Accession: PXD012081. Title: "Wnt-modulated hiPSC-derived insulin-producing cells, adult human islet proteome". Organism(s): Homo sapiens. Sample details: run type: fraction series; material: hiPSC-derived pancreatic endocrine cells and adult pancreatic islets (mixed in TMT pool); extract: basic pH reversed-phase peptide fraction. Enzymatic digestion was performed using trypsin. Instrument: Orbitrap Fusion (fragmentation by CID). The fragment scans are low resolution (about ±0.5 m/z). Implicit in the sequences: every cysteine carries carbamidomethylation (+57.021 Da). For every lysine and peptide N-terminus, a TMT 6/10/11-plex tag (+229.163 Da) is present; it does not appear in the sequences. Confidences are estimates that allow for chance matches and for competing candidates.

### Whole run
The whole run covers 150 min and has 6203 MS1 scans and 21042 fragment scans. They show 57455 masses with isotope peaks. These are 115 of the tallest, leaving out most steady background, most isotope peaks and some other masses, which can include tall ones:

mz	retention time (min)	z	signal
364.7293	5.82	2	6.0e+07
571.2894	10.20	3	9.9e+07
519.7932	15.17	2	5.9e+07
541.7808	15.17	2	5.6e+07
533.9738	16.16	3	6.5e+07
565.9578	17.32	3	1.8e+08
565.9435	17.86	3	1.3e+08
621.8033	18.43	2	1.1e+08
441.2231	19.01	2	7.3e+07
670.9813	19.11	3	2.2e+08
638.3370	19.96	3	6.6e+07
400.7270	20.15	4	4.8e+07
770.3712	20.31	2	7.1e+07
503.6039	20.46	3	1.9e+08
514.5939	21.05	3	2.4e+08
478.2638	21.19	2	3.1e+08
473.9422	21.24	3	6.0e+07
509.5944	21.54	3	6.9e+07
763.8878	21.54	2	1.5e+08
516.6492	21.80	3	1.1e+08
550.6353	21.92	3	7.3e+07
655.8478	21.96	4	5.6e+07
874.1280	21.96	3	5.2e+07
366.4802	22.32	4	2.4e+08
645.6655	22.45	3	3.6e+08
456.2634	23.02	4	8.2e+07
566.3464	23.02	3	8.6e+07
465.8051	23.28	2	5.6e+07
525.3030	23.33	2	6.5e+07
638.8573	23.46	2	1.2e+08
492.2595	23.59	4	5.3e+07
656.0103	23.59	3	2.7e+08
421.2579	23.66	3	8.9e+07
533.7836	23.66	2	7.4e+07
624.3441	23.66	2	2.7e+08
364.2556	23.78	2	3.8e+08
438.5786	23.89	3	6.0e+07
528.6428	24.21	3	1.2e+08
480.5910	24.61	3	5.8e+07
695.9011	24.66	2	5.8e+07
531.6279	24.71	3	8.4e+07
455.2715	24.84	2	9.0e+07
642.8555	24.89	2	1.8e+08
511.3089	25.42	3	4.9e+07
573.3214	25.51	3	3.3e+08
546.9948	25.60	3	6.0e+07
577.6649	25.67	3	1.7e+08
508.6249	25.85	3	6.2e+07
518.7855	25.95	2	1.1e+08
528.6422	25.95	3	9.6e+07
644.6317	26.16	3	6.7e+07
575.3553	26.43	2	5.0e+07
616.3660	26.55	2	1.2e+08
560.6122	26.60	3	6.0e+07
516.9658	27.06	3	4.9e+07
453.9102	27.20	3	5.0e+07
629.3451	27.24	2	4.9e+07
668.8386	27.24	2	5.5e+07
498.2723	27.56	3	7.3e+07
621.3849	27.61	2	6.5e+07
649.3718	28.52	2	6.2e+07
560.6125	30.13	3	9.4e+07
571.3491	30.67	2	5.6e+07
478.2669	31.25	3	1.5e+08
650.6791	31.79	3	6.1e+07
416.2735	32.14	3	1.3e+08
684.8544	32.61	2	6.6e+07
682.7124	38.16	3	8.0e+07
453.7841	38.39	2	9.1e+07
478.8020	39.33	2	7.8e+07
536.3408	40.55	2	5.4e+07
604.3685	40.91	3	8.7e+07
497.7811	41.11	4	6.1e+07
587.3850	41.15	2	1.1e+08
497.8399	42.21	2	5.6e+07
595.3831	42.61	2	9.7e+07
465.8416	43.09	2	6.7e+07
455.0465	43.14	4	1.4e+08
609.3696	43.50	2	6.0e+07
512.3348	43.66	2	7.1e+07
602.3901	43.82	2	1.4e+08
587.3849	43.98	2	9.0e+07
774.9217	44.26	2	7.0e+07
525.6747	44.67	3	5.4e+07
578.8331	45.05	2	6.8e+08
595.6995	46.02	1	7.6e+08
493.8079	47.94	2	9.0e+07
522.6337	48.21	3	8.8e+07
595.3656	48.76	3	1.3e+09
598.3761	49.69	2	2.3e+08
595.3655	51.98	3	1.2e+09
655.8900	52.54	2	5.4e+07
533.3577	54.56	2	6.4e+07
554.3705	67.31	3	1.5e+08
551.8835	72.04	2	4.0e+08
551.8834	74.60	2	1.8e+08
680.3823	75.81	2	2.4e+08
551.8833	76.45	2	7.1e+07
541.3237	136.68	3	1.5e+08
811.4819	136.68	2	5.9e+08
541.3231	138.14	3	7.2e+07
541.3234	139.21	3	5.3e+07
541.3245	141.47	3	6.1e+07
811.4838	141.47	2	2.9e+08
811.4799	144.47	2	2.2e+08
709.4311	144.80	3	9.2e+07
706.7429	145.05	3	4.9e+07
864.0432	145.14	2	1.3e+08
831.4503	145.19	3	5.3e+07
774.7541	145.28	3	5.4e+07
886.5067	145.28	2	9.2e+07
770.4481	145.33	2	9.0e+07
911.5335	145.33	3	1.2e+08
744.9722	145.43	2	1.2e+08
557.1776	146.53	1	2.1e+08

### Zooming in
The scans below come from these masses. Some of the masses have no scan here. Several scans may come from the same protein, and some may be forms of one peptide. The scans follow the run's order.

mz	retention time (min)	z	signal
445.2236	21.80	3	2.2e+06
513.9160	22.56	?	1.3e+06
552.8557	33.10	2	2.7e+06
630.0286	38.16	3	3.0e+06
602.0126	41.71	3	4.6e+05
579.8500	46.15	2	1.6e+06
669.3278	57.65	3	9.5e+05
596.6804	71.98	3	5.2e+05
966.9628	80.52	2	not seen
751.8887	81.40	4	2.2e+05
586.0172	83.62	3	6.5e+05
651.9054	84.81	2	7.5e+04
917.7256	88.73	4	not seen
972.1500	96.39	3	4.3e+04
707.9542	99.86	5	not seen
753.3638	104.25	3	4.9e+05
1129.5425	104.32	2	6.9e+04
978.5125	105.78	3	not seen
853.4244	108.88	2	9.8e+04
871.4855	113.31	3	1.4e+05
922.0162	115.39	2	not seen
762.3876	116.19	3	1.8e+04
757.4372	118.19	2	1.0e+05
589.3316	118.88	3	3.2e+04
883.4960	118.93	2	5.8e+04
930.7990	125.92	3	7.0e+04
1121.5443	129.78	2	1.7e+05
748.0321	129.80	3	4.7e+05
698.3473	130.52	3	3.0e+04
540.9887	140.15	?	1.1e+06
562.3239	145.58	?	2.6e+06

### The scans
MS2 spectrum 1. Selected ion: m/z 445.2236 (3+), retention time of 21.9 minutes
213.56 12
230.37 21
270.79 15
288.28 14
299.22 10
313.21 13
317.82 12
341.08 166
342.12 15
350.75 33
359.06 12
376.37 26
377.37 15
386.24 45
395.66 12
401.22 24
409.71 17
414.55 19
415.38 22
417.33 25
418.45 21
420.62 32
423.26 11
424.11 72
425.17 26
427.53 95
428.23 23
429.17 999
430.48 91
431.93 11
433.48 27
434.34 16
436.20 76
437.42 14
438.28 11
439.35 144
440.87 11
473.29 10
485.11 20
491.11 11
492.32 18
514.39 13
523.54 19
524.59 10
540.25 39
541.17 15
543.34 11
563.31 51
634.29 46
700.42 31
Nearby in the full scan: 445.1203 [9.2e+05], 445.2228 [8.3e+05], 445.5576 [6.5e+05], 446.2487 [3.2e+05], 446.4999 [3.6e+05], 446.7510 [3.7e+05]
Fragment assignments:
- y4, 540.25
- y5, 700.42
- y5++, 350.75
- y6++, 386.24
- b3, 563.31
- b4, 634.29
- parent-H2O+++, 439.35
- y4 isotope, 541.17
Possible peptides:
* DFAACN(+0.98)HLR | 95%
From: Pancreatic triacylglycerol lipase (PNLIP, P16233)

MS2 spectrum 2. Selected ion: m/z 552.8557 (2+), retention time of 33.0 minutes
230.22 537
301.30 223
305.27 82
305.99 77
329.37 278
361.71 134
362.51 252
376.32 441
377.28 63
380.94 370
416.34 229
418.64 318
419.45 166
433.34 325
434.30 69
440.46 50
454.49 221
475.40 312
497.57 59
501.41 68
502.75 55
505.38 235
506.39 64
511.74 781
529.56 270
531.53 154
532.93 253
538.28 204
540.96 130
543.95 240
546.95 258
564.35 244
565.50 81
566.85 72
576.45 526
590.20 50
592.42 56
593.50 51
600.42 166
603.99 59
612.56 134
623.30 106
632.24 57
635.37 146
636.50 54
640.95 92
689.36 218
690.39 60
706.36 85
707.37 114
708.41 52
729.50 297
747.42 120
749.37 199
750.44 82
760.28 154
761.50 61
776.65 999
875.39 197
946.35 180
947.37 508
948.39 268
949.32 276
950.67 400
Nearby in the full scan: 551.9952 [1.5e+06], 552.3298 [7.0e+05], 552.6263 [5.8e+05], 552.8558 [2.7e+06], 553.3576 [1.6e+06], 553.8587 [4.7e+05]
Fragment assignments: nothing assigned
Possible peptides: none found

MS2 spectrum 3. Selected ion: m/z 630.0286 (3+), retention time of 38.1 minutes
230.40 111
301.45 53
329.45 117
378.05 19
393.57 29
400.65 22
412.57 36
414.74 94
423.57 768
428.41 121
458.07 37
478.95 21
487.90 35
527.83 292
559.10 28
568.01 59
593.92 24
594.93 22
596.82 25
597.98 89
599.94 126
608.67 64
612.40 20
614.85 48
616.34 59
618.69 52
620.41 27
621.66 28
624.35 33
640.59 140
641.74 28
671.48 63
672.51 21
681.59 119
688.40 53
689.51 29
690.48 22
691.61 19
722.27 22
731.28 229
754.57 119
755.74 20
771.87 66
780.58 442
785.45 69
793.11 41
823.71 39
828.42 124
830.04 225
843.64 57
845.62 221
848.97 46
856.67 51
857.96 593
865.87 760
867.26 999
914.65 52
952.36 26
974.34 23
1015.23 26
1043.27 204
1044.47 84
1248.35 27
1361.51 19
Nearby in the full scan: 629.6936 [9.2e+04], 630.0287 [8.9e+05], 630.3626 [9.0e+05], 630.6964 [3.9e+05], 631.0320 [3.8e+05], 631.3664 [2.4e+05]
Fragment assignments:
- y5, 845.62
- y5++, 423.57
- y7++, 568.01
- y9++, 681.59
- y10++, 731.28
- y11++, 780.58
- b1, 329.45
- b2, 428.41
- b4, 640.59
- b5, 754.57
- b6, 914.65
- b6++, 458.07
- b10++, 793.11
- b11++, 857.96
- y6-H2O++, 478.95
- a1, 301.45
- b4 isotope, 641.74
- b5 isotope, 755.74
Possible peptides:
* VVVLNCEPSKER | 99%
From: Protein RRP5 homolog (PDCD11, Q14690)

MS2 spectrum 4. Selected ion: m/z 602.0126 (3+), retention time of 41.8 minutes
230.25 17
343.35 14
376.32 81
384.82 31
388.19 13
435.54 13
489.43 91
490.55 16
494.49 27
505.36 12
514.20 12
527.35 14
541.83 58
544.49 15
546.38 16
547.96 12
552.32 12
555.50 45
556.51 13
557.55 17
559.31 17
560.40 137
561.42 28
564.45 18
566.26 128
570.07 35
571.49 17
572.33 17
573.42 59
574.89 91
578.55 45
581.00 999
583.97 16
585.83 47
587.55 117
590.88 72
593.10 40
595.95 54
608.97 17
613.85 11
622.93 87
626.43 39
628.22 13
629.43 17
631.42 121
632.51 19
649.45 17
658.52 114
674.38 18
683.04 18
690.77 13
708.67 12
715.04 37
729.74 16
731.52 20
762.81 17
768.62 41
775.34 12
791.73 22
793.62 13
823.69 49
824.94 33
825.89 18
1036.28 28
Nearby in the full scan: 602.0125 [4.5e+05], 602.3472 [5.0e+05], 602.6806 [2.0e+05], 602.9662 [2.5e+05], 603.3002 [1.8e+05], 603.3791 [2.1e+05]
Fragment assignments:
- y1, 376.32
- y2, 489.43
- y3, 560.40
- y4, 631.42
- y5, 768.62
- y5++, 384.82
- y8++, 566.26
- b8++, 587.55
- b9++, 622.93
- b10++, 658.52
- b11++, 715.04
- y2 isotope, 490.55
- y3 isotope, 561.42
- y4 isotope, 632.51
Possible peptides:
* IIAM(+15.99)TCTHAALK | 99%
From: RNA helicase aquarius (AQR, O60306)

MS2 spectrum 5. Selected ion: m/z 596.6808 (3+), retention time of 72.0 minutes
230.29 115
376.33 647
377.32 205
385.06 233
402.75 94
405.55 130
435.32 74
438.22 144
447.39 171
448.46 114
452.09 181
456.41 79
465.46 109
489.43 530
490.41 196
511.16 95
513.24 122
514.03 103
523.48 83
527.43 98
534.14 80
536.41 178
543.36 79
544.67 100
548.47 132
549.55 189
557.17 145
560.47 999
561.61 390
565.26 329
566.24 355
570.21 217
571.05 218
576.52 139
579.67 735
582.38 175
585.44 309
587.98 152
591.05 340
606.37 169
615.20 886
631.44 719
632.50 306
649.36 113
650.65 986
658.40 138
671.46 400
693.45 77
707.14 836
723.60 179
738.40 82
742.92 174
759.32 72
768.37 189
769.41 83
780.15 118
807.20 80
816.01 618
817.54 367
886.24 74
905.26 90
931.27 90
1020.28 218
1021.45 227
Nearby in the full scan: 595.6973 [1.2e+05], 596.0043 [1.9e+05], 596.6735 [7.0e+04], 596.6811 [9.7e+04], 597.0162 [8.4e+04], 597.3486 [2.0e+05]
Relative to scan 4, this peptide measures about 16.00 Da lighter. Recurring here: scan 4's y1, y2, y3, y4 and y8++. Moved by the same mass, divided by the ion's charge: that scan's b8++ to 579.67, b9++ to 615.20, b10++ to 650.65, b11++ to 707.14.
Fragment assignments:
- y1, 376.33
- y2, 489.43
- y3, 560.47
- y4, 631.44
- y6++, 435.32
- y8++, 566.24
- y11++, 723.60
- b2, 456.41
- b3, 527.43
- b4, 658.40
- b5, 759.32
- b8++, 579.67
- b9++, 615.20
- b10++, 650.65
- b11++, 707.14
- y3-NH3, 543.36
- parent-H2O+++, 591.05
- y1 isotope, 377.32
- y2 isotope, 490.41
- y3 isotope, 561.61
- y4 isotope, 632.50
Possible peptides:
* IIAMTCTHAALK | 99%
From: RNA helicase aquarius (AQR, O60306)

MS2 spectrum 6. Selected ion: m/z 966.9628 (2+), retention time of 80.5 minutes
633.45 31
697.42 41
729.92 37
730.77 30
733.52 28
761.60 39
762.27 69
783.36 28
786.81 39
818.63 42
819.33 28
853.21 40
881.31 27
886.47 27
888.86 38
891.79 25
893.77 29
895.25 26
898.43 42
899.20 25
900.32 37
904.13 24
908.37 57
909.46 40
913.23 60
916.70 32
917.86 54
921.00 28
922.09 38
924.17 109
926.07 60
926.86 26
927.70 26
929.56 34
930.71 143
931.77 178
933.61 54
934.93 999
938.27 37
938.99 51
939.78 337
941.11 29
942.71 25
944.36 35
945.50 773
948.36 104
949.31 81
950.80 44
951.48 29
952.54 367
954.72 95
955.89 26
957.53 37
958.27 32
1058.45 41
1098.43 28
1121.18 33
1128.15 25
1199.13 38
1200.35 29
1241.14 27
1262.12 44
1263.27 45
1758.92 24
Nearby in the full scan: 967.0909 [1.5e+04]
Fragment assignments:
- y7, 819.33
- y8, 948.36
- b13, 1758.92
- a6, 957.53
Possible peptides:
* AM(+15.99)FINYEQVNMGDR | 35%
* AMFINYEQVNM(+15.99)GDR | 20%
The peaks do not settle the modification site.
From: Leucine carboxyl methyltransferase 1 (LCMT1, Q9UIC8), if the peptide is right

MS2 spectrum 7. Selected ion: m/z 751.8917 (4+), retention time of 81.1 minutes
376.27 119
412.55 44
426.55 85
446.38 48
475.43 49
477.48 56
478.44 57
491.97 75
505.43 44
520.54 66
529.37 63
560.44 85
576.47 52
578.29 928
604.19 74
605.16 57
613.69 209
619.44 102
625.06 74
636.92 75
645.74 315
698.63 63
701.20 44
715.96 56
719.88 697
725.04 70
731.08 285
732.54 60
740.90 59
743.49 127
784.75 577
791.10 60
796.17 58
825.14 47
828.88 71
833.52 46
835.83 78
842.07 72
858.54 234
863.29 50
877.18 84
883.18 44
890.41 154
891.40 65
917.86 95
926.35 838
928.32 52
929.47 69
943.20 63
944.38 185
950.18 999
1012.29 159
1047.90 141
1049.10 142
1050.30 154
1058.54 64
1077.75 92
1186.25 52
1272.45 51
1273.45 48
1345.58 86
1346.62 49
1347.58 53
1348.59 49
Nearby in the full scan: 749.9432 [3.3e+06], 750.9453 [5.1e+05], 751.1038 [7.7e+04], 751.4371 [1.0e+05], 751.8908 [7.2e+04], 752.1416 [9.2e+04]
Fragment assignments:
- y1, 376.27
- y2, 505.43
- y3, 619.44
- y8++, 645.74
- y10++, 784.75
- y11++, 842.07
- y12++, 890.41
- y13++, 926.35
- y15++, 1012.29
- y16++, 1077.75
- b3++, 426.55
- b4++, 491.97
- b6++, 578.29
- b7++, 613.69
- b11++, 858.54
- b18+++, 877.18
Possible peptides:
* KYTMGDAPDYDRSQWLNEK | 99%
From: Glutathione S-transferase Mu 2 (GSTM2, P28161) (or a close relative)

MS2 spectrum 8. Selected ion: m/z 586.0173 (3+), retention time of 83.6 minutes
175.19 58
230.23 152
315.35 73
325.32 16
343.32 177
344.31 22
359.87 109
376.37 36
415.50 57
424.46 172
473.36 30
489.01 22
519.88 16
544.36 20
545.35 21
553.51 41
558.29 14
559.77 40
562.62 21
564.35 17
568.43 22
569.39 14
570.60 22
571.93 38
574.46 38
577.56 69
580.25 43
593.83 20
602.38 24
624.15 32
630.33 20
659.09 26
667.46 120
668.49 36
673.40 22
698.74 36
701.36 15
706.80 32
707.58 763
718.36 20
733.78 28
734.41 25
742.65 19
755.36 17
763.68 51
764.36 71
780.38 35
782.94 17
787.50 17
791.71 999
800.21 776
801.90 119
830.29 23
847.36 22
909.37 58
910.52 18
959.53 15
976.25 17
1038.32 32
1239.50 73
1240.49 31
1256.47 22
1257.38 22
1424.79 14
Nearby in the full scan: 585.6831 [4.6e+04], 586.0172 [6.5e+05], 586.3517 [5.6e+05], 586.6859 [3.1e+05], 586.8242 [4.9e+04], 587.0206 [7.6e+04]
Fragment assignments:
- y1, 175.19
- y4++, 359.87
- y5++, 424.46
- y6++, 489.01
- y7++, 545.35
- y8++, 602.38
- y9++, 659.09
- y10++, 707.58
- b1, 343.32
- b3, 553.51
- b4, 667.46
- b10++, 791.71
- a1, 315.35
- b4 isotope, 668.49
Possible peptides:
* LPLNIEEAKDR | 99%
From: Apoptotic protease-activating factor 1 (APAF1, O14727)

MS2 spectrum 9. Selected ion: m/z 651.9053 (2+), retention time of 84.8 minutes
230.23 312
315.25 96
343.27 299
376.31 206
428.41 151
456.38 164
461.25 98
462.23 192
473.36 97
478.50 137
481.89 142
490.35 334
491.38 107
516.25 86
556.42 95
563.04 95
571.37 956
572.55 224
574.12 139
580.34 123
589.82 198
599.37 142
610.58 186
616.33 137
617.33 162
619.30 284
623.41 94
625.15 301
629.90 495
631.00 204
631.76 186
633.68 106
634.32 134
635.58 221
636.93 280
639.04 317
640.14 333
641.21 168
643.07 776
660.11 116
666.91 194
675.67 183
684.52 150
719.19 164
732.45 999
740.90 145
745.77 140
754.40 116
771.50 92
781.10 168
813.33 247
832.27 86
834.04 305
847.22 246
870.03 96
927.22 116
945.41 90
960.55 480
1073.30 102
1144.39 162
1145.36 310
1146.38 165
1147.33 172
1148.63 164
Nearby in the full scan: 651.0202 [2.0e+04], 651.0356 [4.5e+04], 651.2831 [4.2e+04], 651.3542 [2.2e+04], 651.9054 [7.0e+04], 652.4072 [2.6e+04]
Fragment assignments:
- y1, 376.31
- y2, 490.35
- y3, 619.30
- y4, 732.45
- y6, 960.55
- b1, 343.27
- b2, 456.38
- b3, 571.37
- b4, 684.52
- a1, 315.25
- a2, 428.41
- parent-H2O++, 643.07
- y2 isotope, 491.38
- b3 isotope, 572.55
Possible peptides:
* LLDIENK | 50%
* ILDLENK | 50%
The sequence fits with Ile and with Leu.
From: Serine/threonine-protein phosphatase 2A regulatory subunit B'' subunit gamma (PPP2R3C, Q969Q6) (or a close relative)

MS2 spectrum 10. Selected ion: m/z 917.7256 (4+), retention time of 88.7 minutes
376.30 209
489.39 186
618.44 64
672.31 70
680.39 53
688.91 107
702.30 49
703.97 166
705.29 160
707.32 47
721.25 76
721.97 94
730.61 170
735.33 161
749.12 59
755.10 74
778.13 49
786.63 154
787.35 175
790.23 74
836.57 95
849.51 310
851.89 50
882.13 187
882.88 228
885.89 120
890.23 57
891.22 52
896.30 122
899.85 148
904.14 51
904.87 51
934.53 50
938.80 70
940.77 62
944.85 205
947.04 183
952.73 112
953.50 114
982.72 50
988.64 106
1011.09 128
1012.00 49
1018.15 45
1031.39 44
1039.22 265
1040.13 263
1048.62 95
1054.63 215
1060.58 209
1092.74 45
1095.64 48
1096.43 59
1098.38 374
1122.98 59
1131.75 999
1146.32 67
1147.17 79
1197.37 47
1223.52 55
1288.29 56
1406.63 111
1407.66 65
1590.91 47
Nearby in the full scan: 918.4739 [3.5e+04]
Fragment assignments:
- y1, 376.30
- y2, 489.39
- y3, 618.44
- y5, 836.57
- y10, 1406.63
- y10++, 703.97
- y12++, 947.04
- y13++, 1011.09
- y17++, 1197.37
- b4, 735.33
- b5, 849.51
- b7, 1060.58
- b10++, 688.91
- b12, 1590.91
- b16++, 1131.75
- b19++, 1288.29
- y10 isotope, 1407.66
Possible peptides:
* DQYVNPNSQTTLGQEKPSEQEMSEIK | 99%
From: Brefeldin A-inhibited guanine nucleotide-exchange protein 1 (ARFGEF1, Q9Y6D6)

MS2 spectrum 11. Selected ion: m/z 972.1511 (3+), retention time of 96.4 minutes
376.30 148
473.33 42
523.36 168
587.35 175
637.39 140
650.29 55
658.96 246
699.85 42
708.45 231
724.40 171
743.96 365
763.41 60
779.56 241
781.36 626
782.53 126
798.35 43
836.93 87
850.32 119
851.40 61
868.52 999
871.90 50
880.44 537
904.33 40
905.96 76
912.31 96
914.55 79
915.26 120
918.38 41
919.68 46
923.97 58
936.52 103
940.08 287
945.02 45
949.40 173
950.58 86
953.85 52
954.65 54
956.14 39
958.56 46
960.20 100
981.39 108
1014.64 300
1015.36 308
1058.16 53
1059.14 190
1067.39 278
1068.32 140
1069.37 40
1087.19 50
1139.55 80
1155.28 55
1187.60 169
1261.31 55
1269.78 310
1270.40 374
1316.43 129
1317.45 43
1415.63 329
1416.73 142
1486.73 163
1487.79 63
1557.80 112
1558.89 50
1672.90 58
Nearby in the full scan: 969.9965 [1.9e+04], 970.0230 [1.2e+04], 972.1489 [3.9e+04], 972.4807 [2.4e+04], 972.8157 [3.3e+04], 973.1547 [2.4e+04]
Fragment assignments:
- y1, 376.30
- y2, 523.36
- y3, 637.39
- y4, 724.40
- y5, 781.36
- y6, 868.52
- y18++, 1059.14
- b2, 473.33
- b3, 587.35
- b5, 798.35
- b6, 912.31
- b8, 1187.60
- b9++, 658.96
- b10, 1415.63
- b10++, 708.45
- b11, 1486.73
- b11++, 743.96
- b12, 1557.80
- b12++, 779.56
- b13, 1672.90
- b13++, 836.93
- b14++, 880.44
- b15++, 923.97
- b18++, 1067.39
- b20++, 1139.55
- b22++, 1270.40
- y5-H2O, 763.41
- y16-H2O++, 919.68
- b16-H2O++, 958.56
- b17-H2O++, 1015.36
- b19-H2O++, 1087.19
- b22-H2O++, 1261.31
- y5 isotope, 782.53
- b10 isotope, 1416.73
- b11 isotope, 1487.79
- b12 isotope, 1558.89
Possible peptides:
* NENPNNFQEVAADSSSISGSNFK | 90%
From: Pancreatic triacylglycerol lipase (PNLIP, P16233)

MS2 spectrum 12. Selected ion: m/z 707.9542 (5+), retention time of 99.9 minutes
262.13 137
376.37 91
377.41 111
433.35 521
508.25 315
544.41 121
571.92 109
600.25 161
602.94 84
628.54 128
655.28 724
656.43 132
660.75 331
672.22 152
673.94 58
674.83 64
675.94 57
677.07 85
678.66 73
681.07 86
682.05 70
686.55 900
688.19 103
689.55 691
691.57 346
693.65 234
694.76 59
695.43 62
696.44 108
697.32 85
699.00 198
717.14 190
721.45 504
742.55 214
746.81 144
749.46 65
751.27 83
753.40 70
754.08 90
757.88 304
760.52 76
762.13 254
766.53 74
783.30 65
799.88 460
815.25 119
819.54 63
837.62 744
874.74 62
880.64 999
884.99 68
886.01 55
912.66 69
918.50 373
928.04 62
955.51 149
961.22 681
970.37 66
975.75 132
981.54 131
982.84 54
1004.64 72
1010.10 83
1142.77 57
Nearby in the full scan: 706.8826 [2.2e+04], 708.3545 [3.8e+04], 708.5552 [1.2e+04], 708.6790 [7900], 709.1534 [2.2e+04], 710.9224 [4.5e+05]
Fragment assignments:
- y2, 262.13
- y4, 508.25
- y5, 655.28
- y6, 783.30
- y22+++, 981.54
- b9++, 757.88
- b13+++, 681.07
- b15++, 1142.77
- b15+++, 762.13
- b16+++, 799.88
- b18+++, 880.64
- b19+++, 918.50
- b20+++, 961.22
- y5 isotope, 656.43
Possible peptides:
* HNLCGESEKEQIREDILENQFMDSR | 98%
From: Glutathione S-transferase Mu 2 (GSTM2, P28161)

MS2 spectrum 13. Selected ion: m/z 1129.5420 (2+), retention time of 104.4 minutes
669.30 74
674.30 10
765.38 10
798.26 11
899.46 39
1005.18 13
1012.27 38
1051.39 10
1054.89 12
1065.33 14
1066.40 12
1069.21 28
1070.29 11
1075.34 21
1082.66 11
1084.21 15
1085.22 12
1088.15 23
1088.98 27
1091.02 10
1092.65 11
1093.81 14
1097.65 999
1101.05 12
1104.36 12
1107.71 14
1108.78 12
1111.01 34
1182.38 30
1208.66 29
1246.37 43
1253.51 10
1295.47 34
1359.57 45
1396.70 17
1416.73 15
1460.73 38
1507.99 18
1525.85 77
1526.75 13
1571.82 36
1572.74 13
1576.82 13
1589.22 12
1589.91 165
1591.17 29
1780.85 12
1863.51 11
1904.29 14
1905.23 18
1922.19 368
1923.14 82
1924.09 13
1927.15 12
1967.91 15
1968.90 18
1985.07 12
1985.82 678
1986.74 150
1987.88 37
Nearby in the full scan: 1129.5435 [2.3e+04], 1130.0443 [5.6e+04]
Fragment assignments:
- y6, 669.30
- y8, 899.46
- y9, 1012.27
- b8, 1246.37
- b9, 1359.57
- b10, 1460.73
- b11, 1589.91
- b11-H2O, 1571.82
Possible peptides:
* TM(+15.99)GFCYQILTEPNADPR | 99%
From: Importin-7 (IPO7, O95373)

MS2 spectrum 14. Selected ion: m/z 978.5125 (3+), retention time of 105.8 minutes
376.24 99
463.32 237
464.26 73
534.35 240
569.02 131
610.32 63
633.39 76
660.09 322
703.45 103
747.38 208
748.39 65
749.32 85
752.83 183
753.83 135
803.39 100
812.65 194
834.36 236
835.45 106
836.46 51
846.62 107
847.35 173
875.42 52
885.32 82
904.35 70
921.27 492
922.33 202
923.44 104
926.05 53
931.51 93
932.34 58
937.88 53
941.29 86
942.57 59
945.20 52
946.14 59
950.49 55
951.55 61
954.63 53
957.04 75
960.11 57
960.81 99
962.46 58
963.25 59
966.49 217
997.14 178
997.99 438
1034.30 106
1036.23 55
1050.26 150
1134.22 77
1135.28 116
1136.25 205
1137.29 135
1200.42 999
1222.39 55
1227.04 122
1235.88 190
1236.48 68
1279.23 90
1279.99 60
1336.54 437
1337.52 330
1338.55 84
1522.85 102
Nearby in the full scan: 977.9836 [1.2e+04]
Fragment assignments:
- y1, 376.24
- y2, 463.32
- y3, 534.35
- y4, 633.39
- y5, 747.38
- y6, 834.36
- y7, 921.27
- y8, 1034.30
- y10, 1222.39
- b5, 749.32
- b9, 1136.25
- b11, 1336.54
- b13, 1522.85
- b14++, 812.65
- b19++, 1050.26
- b22++, 1200.42
- b23++, 1235.88
- b24++, 1279.23
- y7-NH3, 904.35
- b12-H2O++, 703.45
- b13-H2O++, 752.83
- b14-H2O++, 803.39
- b18-H2O++ or b18-NH3++, 997.99
- y5 isotope, 748.39
- y6 isotope, 835.45
- y7 isotope, 922.33
- b9 isotope, 1137.29
- b11 isotope, 1337.52
Possible peptides:
* M(+15.99)SGDLSSNVTVSVTSSTISSNVASK as its M+1 isotope | 85%
From: Keratin, type II cytoskeletal 2 epidermal (KRT2, P35908) (or a close relative), a common contaminant

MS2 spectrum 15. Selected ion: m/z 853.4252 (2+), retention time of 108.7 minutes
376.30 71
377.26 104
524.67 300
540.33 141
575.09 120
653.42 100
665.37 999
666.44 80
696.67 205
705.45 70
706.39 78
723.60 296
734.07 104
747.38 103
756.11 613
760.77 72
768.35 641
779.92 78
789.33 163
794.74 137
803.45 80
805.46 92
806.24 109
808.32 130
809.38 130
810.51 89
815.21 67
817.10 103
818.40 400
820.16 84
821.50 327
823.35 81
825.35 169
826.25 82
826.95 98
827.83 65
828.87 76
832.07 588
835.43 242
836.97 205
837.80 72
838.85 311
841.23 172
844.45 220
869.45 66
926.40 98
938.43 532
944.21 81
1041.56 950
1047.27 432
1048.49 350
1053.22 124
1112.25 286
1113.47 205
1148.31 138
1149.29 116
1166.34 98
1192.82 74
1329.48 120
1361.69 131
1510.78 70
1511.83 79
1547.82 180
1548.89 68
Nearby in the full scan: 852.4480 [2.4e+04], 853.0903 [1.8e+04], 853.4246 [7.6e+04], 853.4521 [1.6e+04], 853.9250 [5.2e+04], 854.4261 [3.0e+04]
Fragment assignments:
- y6, 665.37
- y9, 938.43
- y10, 1053.22
- y11, 1166.34
- y12, 1329.48
- b1, 377.26
- b2, 540.33
- b3, 653.42
- b4, 768.35
- b5, 869.45
- b6, 926.40
- b7, 1041.56
- y3-NH3, 376.30
- parent-H2O++, 844.45
- y6 isotope, 666.44
Possible peptides:
* FYLDTGDASNFAR | 99%
From: Pancreatic triacylglycerol lipase (PNLIP, P16233)

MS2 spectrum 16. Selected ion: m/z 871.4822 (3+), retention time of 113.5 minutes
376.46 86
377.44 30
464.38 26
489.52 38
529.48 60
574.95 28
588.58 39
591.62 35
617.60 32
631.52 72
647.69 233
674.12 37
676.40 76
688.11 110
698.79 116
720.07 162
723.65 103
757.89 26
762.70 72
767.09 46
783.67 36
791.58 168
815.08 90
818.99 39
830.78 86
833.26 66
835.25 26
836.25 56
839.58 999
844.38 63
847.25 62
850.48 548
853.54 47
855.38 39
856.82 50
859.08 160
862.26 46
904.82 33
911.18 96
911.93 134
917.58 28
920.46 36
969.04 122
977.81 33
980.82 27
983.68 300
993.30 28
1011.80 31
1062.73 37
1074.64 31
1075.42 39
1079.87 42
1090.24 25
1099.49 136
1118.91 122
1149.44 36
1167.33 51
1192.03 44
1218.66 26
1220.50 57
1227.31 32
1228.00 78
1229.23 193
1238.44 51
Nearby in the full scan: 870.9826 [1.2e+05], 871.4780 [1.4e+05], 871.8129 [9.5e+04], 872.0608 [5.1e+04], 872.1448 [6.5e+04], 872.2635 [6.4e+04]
Fragment assignments:
- y1, 376.46
- y2, 489.52
- y4, 647.69
- y5, 762.70
- y13++, 911.93
- y14++, 969.04
- y16++, 1075.42
- y17++, 1118.91
- b2, 464.38
- b5, 791.58
- b8++, 688.11
- b9++, 723.65
- b10++, 767.09
- b11++, 847.25
- b14++, 983.68
Possible peptides:
* FSPDDKLLASCSADGTLK | 99%
From: Apoptotic protease-activating factor 1 (APAF1, O14727)

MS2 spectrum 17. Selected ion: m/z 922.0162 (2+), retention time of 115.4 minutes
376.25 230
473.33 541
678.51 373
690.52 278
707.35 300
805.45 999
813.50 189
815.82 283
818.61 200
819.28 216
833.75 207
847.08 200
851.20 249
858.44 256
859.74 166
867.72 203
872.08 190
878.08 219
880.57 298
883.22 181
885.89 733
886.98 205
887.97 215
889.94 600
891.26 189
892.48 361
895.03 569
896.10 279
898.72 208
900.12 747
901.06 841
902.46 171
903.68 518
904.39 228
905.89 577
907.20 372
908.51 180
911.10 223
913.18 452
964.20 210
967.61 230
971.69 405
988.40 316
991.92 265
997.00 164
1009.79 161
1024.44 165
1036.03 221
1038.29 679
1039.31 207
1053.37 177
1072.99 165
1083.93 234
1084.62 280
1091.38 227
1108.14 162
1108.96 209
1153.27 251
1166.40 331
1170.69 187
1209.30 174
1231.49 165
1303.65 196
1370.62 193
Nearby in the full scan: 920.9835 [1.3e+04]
Fragment assignments: nothing assigned
Possible peptides: none found

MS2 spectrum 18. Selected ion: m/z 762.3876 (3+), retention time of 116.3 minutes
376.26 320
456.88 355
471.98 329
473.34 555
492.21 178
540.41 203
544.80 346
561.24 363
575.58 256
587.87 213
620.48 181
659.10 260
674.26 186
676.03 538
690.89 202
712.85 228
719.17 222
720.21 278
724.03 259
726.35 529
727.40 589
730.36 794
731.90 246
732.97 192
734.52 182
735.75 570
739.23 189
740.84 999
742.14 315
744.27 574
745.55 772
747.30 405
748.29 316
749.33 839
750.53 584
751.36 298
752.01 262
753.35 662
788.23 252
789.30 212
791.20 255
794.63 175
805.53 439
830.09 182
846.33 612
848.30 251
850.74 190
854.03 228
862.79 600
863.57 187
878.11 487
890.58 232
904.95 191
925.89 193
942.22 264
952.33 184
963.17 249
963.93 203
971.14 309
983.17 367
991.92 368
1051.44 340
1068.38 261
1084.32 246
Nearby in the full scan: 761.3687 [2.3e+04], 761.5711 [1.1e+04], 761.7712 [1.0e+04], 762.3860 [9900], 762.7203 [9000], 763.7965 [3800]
Fragment assignments:
- y4, 561.24
- y6, 789.30
- y7, 846.33
- y8++, 492.21
- y9, 1084.32
- b3, 540.41
- b4, 726.35
- b10++, 720.21
- b11++, 749.33
- b12++, 805.53
- b13++, 862.79
- b15++, 991.92
- b13-H2O++, 854.03
Possible peptides:
* NPVWYQALTHGLN(+0.98)EEQR | 98%
From: Importin-7 (IPO7, O95373)

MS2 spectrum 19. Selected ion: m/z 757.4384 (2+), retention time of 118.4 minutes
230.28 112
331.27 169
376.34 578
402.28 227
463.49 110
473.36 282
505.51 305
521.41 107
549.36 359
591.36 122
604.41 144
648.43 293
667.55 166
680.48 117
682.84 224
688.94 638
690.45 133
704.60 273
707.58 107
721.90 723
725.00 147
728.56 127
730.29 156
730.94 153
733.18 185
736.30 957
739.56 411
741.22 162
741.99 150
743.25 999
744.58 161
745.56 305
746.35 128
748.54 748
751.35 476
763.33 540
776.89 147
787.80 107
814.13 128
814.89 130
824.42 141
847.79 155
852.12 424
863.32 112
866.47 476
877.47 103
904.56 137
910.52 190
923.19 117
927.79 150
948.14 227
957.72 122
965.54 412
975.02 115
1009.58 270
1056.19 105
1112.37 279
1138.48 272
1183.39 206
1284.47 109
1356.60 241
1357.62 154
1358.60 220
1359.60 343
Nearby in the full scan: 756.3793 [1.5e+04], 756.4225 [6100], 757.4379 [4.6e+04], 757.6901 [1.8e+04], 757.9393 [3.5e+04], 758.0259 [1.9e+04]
Fragment assignments:
- y1, 376.34
- y2, 505.51
- y3, 604.41
- y4, 751.35
- y5, 866.47
- y6, 965.54
- b1, 331.27
- b2, 402.28
- b3, 549.36
- b4, 648.43
- b5, 763.33
- b6, 910.52
- b7, 1009.58
- b8, 1138.48
- a3, 521.41
- parent-H2O++, 748.54
Possible peptides:
* TAFVDFVEK | 99%
From: Transcription factor COE3 (EBF3, Q9H4W6)

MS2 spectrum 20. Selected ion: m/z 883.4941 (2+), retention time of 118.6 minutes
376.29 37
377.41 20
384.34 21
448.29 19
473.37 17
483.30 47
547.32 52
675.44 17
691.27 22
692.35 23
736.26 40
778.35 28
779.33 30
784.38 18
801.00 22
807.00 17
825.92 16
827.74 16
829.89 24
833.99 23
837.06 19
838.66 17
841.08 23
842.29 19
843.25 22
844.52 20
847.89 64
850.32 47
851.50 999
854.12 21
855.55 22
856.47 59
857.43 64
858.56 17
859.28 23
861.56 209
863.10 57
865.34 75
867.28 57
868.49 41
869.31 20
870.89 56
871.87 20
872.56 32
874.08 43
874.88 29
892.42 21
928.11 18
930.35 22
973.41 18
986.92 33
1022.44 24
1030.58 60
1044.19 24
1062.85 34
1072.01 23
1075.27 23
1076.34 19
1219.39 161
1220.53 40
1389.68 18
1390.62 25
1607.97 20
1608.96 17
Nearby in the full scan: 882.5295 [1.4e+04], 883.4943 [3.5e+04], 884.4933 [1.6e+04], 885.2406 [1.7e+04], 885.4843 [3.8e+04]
Fragment assignments:
- y1, 376.29
- y5, 861.56
- y8, 1219.39
- b3, 547.32
- b10, 1390.62
- y8 isotope, 1220.53
Possible peptides:
* M(+15.99)AVPTCLLQMK | 90%
From: COMM domain-containing protein 9 (COMMD9, Q9P000)

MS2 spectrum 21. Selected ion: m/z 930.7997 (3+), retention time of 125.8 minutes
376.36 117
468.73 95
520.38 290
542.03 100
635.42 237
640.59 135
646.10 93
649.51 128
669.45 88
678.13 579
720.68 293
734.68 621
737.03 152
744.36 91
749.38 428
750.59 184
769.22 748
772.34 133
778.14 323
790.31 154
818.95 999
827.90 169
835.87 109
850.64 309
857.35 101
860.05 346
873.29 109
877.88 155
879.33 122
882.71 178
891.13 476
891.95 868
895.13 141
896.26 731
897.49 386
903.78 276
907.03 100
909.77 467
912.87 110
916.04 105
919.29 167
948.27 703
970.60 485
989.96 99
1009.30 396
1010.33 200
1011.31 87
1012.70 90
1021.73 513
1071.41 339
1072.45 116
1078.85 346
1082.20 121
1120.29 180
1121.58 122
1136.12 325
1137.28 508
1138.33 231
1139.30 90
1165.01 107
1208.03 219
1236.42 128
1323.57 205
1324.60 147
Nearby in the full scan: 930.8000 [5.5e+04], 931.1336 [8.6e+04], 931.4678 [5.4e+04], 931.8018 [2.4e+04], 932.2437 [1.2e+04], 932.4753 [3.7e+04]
Fragment assignments:
- y1, 376.36
- y3, 520.38
- y5, 749.38
- y6, 896.26
- y7, 1009.30
- y9, 1236.42
- y10, 1323.57
- b4, 772.34
- b6++, 542.03
- b8++, 649.51
- b9++, 678.13
- b10++, 734.68
- b11++, 778.14
- b14++, 948.27
- b15++, 1021.73
- b17++, 1136.12
- b18++, 1165.01
- y6-NH3, 879.33
- b15-H2O++, 1012.70
- a4, 744.36
- y4 or b3, 635.42
- y17++ or b16++, 1078.85
- y10 isotope, 1324.60
Possible peptides:
* EM(+15.99)EHYFSQGLSVQLFNDGSK | 99%
From: Phosphoacetylglucosamine mutase (PGM3, O95394)

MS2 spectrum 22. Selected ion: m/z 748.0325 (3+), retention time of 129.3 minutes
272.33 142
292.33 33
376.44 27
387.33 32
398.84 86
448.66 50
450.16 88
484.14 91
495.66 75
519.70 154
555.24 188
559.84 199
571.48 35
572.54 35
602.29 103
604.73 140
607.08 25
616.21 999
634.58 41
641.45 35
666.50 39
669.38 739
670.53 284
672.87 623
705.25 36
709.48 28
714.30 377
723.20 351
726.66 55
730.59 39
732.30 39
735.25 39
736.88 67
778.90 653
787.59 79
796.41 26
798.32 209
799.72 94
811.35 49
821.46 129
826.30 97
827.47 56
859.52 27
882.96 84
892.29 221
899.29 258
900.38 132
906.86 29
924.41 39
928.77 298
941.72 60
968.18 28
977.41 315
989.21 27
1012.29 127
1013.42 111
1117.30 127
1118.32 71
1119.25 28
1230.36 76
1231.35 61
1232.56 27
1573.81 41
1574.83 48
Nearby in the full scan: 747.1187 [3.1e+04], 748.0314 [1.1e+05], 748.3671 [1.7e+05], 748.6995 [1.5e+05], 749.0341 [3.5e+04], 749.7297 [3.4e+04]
Relative to scan 13, this peptide measures about 15.99 Da lighter. Recurring here: scan 13's y6, y8 and y9. Moved by the same mass: scan 13's b8 to 1230.36, b11 to 1573.81.
Fragment assignments:
- y2, 272.33
- y3, 387.33
- y6, 669.38
- y7, 798.32
- y8, 899.29
- y8++, 450.16
- y9, 1012.29
- b5, 826.30
- b6, 989.21
- b7, 1117.30
- b8, 1230.36
- b8++, 616.21
- b10++, 723.20
- b11, 1573.81
- b11++, 787.59
- b14++, 928.77
- y5-NH3, 555.24
- y6 isotope, 670.53
- b5 isotope, 827.47
- y8 isotope, 900.38
- b7 isotope, 1118.32
- b8 isotope, 1231.35
- b11 isotope, 1574.83
Possible peptides:
* TMGFCYQILTEPNADPR | 99%
From: Importin-7 (IPO7, O95373)

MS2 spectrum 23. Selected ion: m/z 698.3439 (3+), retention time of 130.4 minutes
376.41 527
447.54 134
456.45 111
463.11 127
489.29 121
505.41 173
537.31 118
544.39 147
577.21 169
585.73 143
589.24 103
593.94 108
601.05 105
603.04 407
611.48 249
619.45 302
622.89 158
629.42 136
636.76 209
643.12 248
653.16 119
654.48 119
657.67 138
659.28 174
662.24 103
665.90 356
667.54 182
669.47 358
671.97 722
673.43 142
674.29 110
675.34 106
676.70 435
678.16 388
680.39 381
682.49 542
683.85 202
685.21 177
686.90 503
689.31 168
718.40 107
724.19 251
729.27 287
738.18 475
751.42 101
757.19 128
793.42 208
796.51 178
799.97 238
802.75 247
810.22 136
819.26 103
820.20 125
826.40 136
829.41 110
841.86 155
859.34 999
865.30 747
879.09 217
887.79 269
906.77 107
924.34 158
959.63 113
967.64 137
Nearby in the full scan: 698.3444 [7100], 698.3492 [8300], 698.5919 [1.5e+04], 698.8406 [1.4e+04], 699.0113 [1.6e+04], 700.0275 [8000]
Fragment assignments:
- y1, 376.41
- y3, 619.45
- y4, 718.40
- b6++, 463.11
- b8++, 622.89
- b10++, 738.18
- b12++, 859.34
- y2 or y6++, 505.41
Possible peptides:
* AYLM(+15.99)SICCMVNEK | 90%
From: RNA helicase aquarius (AQR, O60306)

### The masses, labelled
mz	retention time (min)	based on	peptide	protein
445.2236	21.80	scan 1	DFAACN(+0.98)HLR	PNLIP
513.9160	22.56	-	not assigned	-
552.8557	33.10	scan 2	not assigned	-
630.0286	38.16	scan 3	VVVLNCEPSKER	PDCD11
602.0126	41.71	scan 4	IIAM(+15.99)TCTHAALK	AQR
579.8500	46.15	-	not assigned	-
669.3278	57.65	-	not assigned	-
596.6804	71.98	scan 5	IIAMTCTHAALK	AQR
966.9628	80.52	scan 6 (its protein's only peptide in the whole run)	AM(+15.99)FINYEQVNMGDR (only a guess)	LCMT1, if the peptide is right (rests on one peptide)
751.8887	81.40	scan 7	KYTMGDAPDYDRSQWLNEK	GSTM2 (or a close relative)
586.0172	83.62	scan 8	LPLNIEEAKDR	APAF1
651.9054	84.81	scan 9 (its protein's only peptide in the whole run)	LLDIENK (I or L uncertain)	PPP2R3C (or a close relative) (rests on one peptide)
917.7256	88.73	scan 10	DQYVNPNSQTTLGQEKPSEQEMSEIK	ARFGEF1
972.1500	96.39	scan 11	NENPNNFQEVAADSSSISGSNFK	PNLIP
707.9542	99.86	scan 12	HNLCGESEKEQIREDILENQFMDSR	GSTM2
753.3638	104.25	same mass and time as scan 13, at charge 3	TM(+15.99)GFCYQILTEPNADPR	IPO7
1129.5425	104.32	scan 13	TM(+15.99)GFCYQILTEPNADPR	IPO7
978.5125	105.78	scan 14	M(+15.99)SGDLSSNVTVSVTSSTISSNVASK as its M+1 isotope	KRT2 (or a close relative), a contaminant
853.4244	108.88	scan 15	FYLDTGDASNFAR	PNLIP
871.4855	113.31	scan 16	FSPDDKLLASCSADGTLK	APAF1
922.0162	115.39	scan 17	not assigned	-
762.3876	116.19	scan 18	NPVWYQALTHGLN(+0.98)EEQR	IPO7
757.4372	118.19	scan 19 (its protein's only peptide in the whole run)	TAFVDFVEK	EBF3 (rests on one peptide)
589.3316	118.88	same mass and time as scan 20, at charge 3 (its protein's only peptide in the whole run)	M(+15.99)AVPTCLLQMK	COMMD9 (rests on one peptide)
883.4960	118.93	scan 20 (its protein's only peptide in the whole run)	M(+15.99)AVPTCLLQMK	COMMD9 (rests on one peptide)
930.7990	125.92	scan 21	EM(+15.99)EHYFSQGLSVQLFNDGSK	PGM3
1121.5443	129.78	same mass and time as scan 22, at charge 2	TMGFCYQILTEPNADPR	IPO7
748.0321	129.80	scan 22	TMGFCYQILTEPNADPR	IPO7
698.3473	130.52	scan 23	AYLM(+15.99)SICCMVNEK	AQR
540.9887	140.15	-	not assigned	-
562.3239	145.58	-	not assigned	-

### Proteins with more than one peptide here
- Scans 1, 11 and 15: 3 peptides of Pancreatic triacylglycerol lipase (PNLIP, P16233). These scans cover residues 60-82, 274-282 and 342-354 of its 465 residues.
- Scans 4, 5 and 23: 2 peptides of RNA helicase aquarius (AQR, O60306). These scans cover residues 89-101 and 1034-1045 of its 1485 residues.
- Scans 7 and 12: 2 peptides of Glutathione S-transferase Mu 2 (GSTM2, P28161). These scans cover residues 32-50 and 84-108 of its 218 residues. 1 of the peptides could also come from a close relative.
- Scans 8 and 16: 2 peptides of Apoptotic protease-activating factor 1 (APAF1, O14727). These scans cover residues 216-226 and 751-768 of its 1248 residues.
- Scans 13, 18 and 22: 2 peptides of Importin-7 (IPO7, O95373). These scans cover residues 411-427 and 973-989 of its 1038 residues.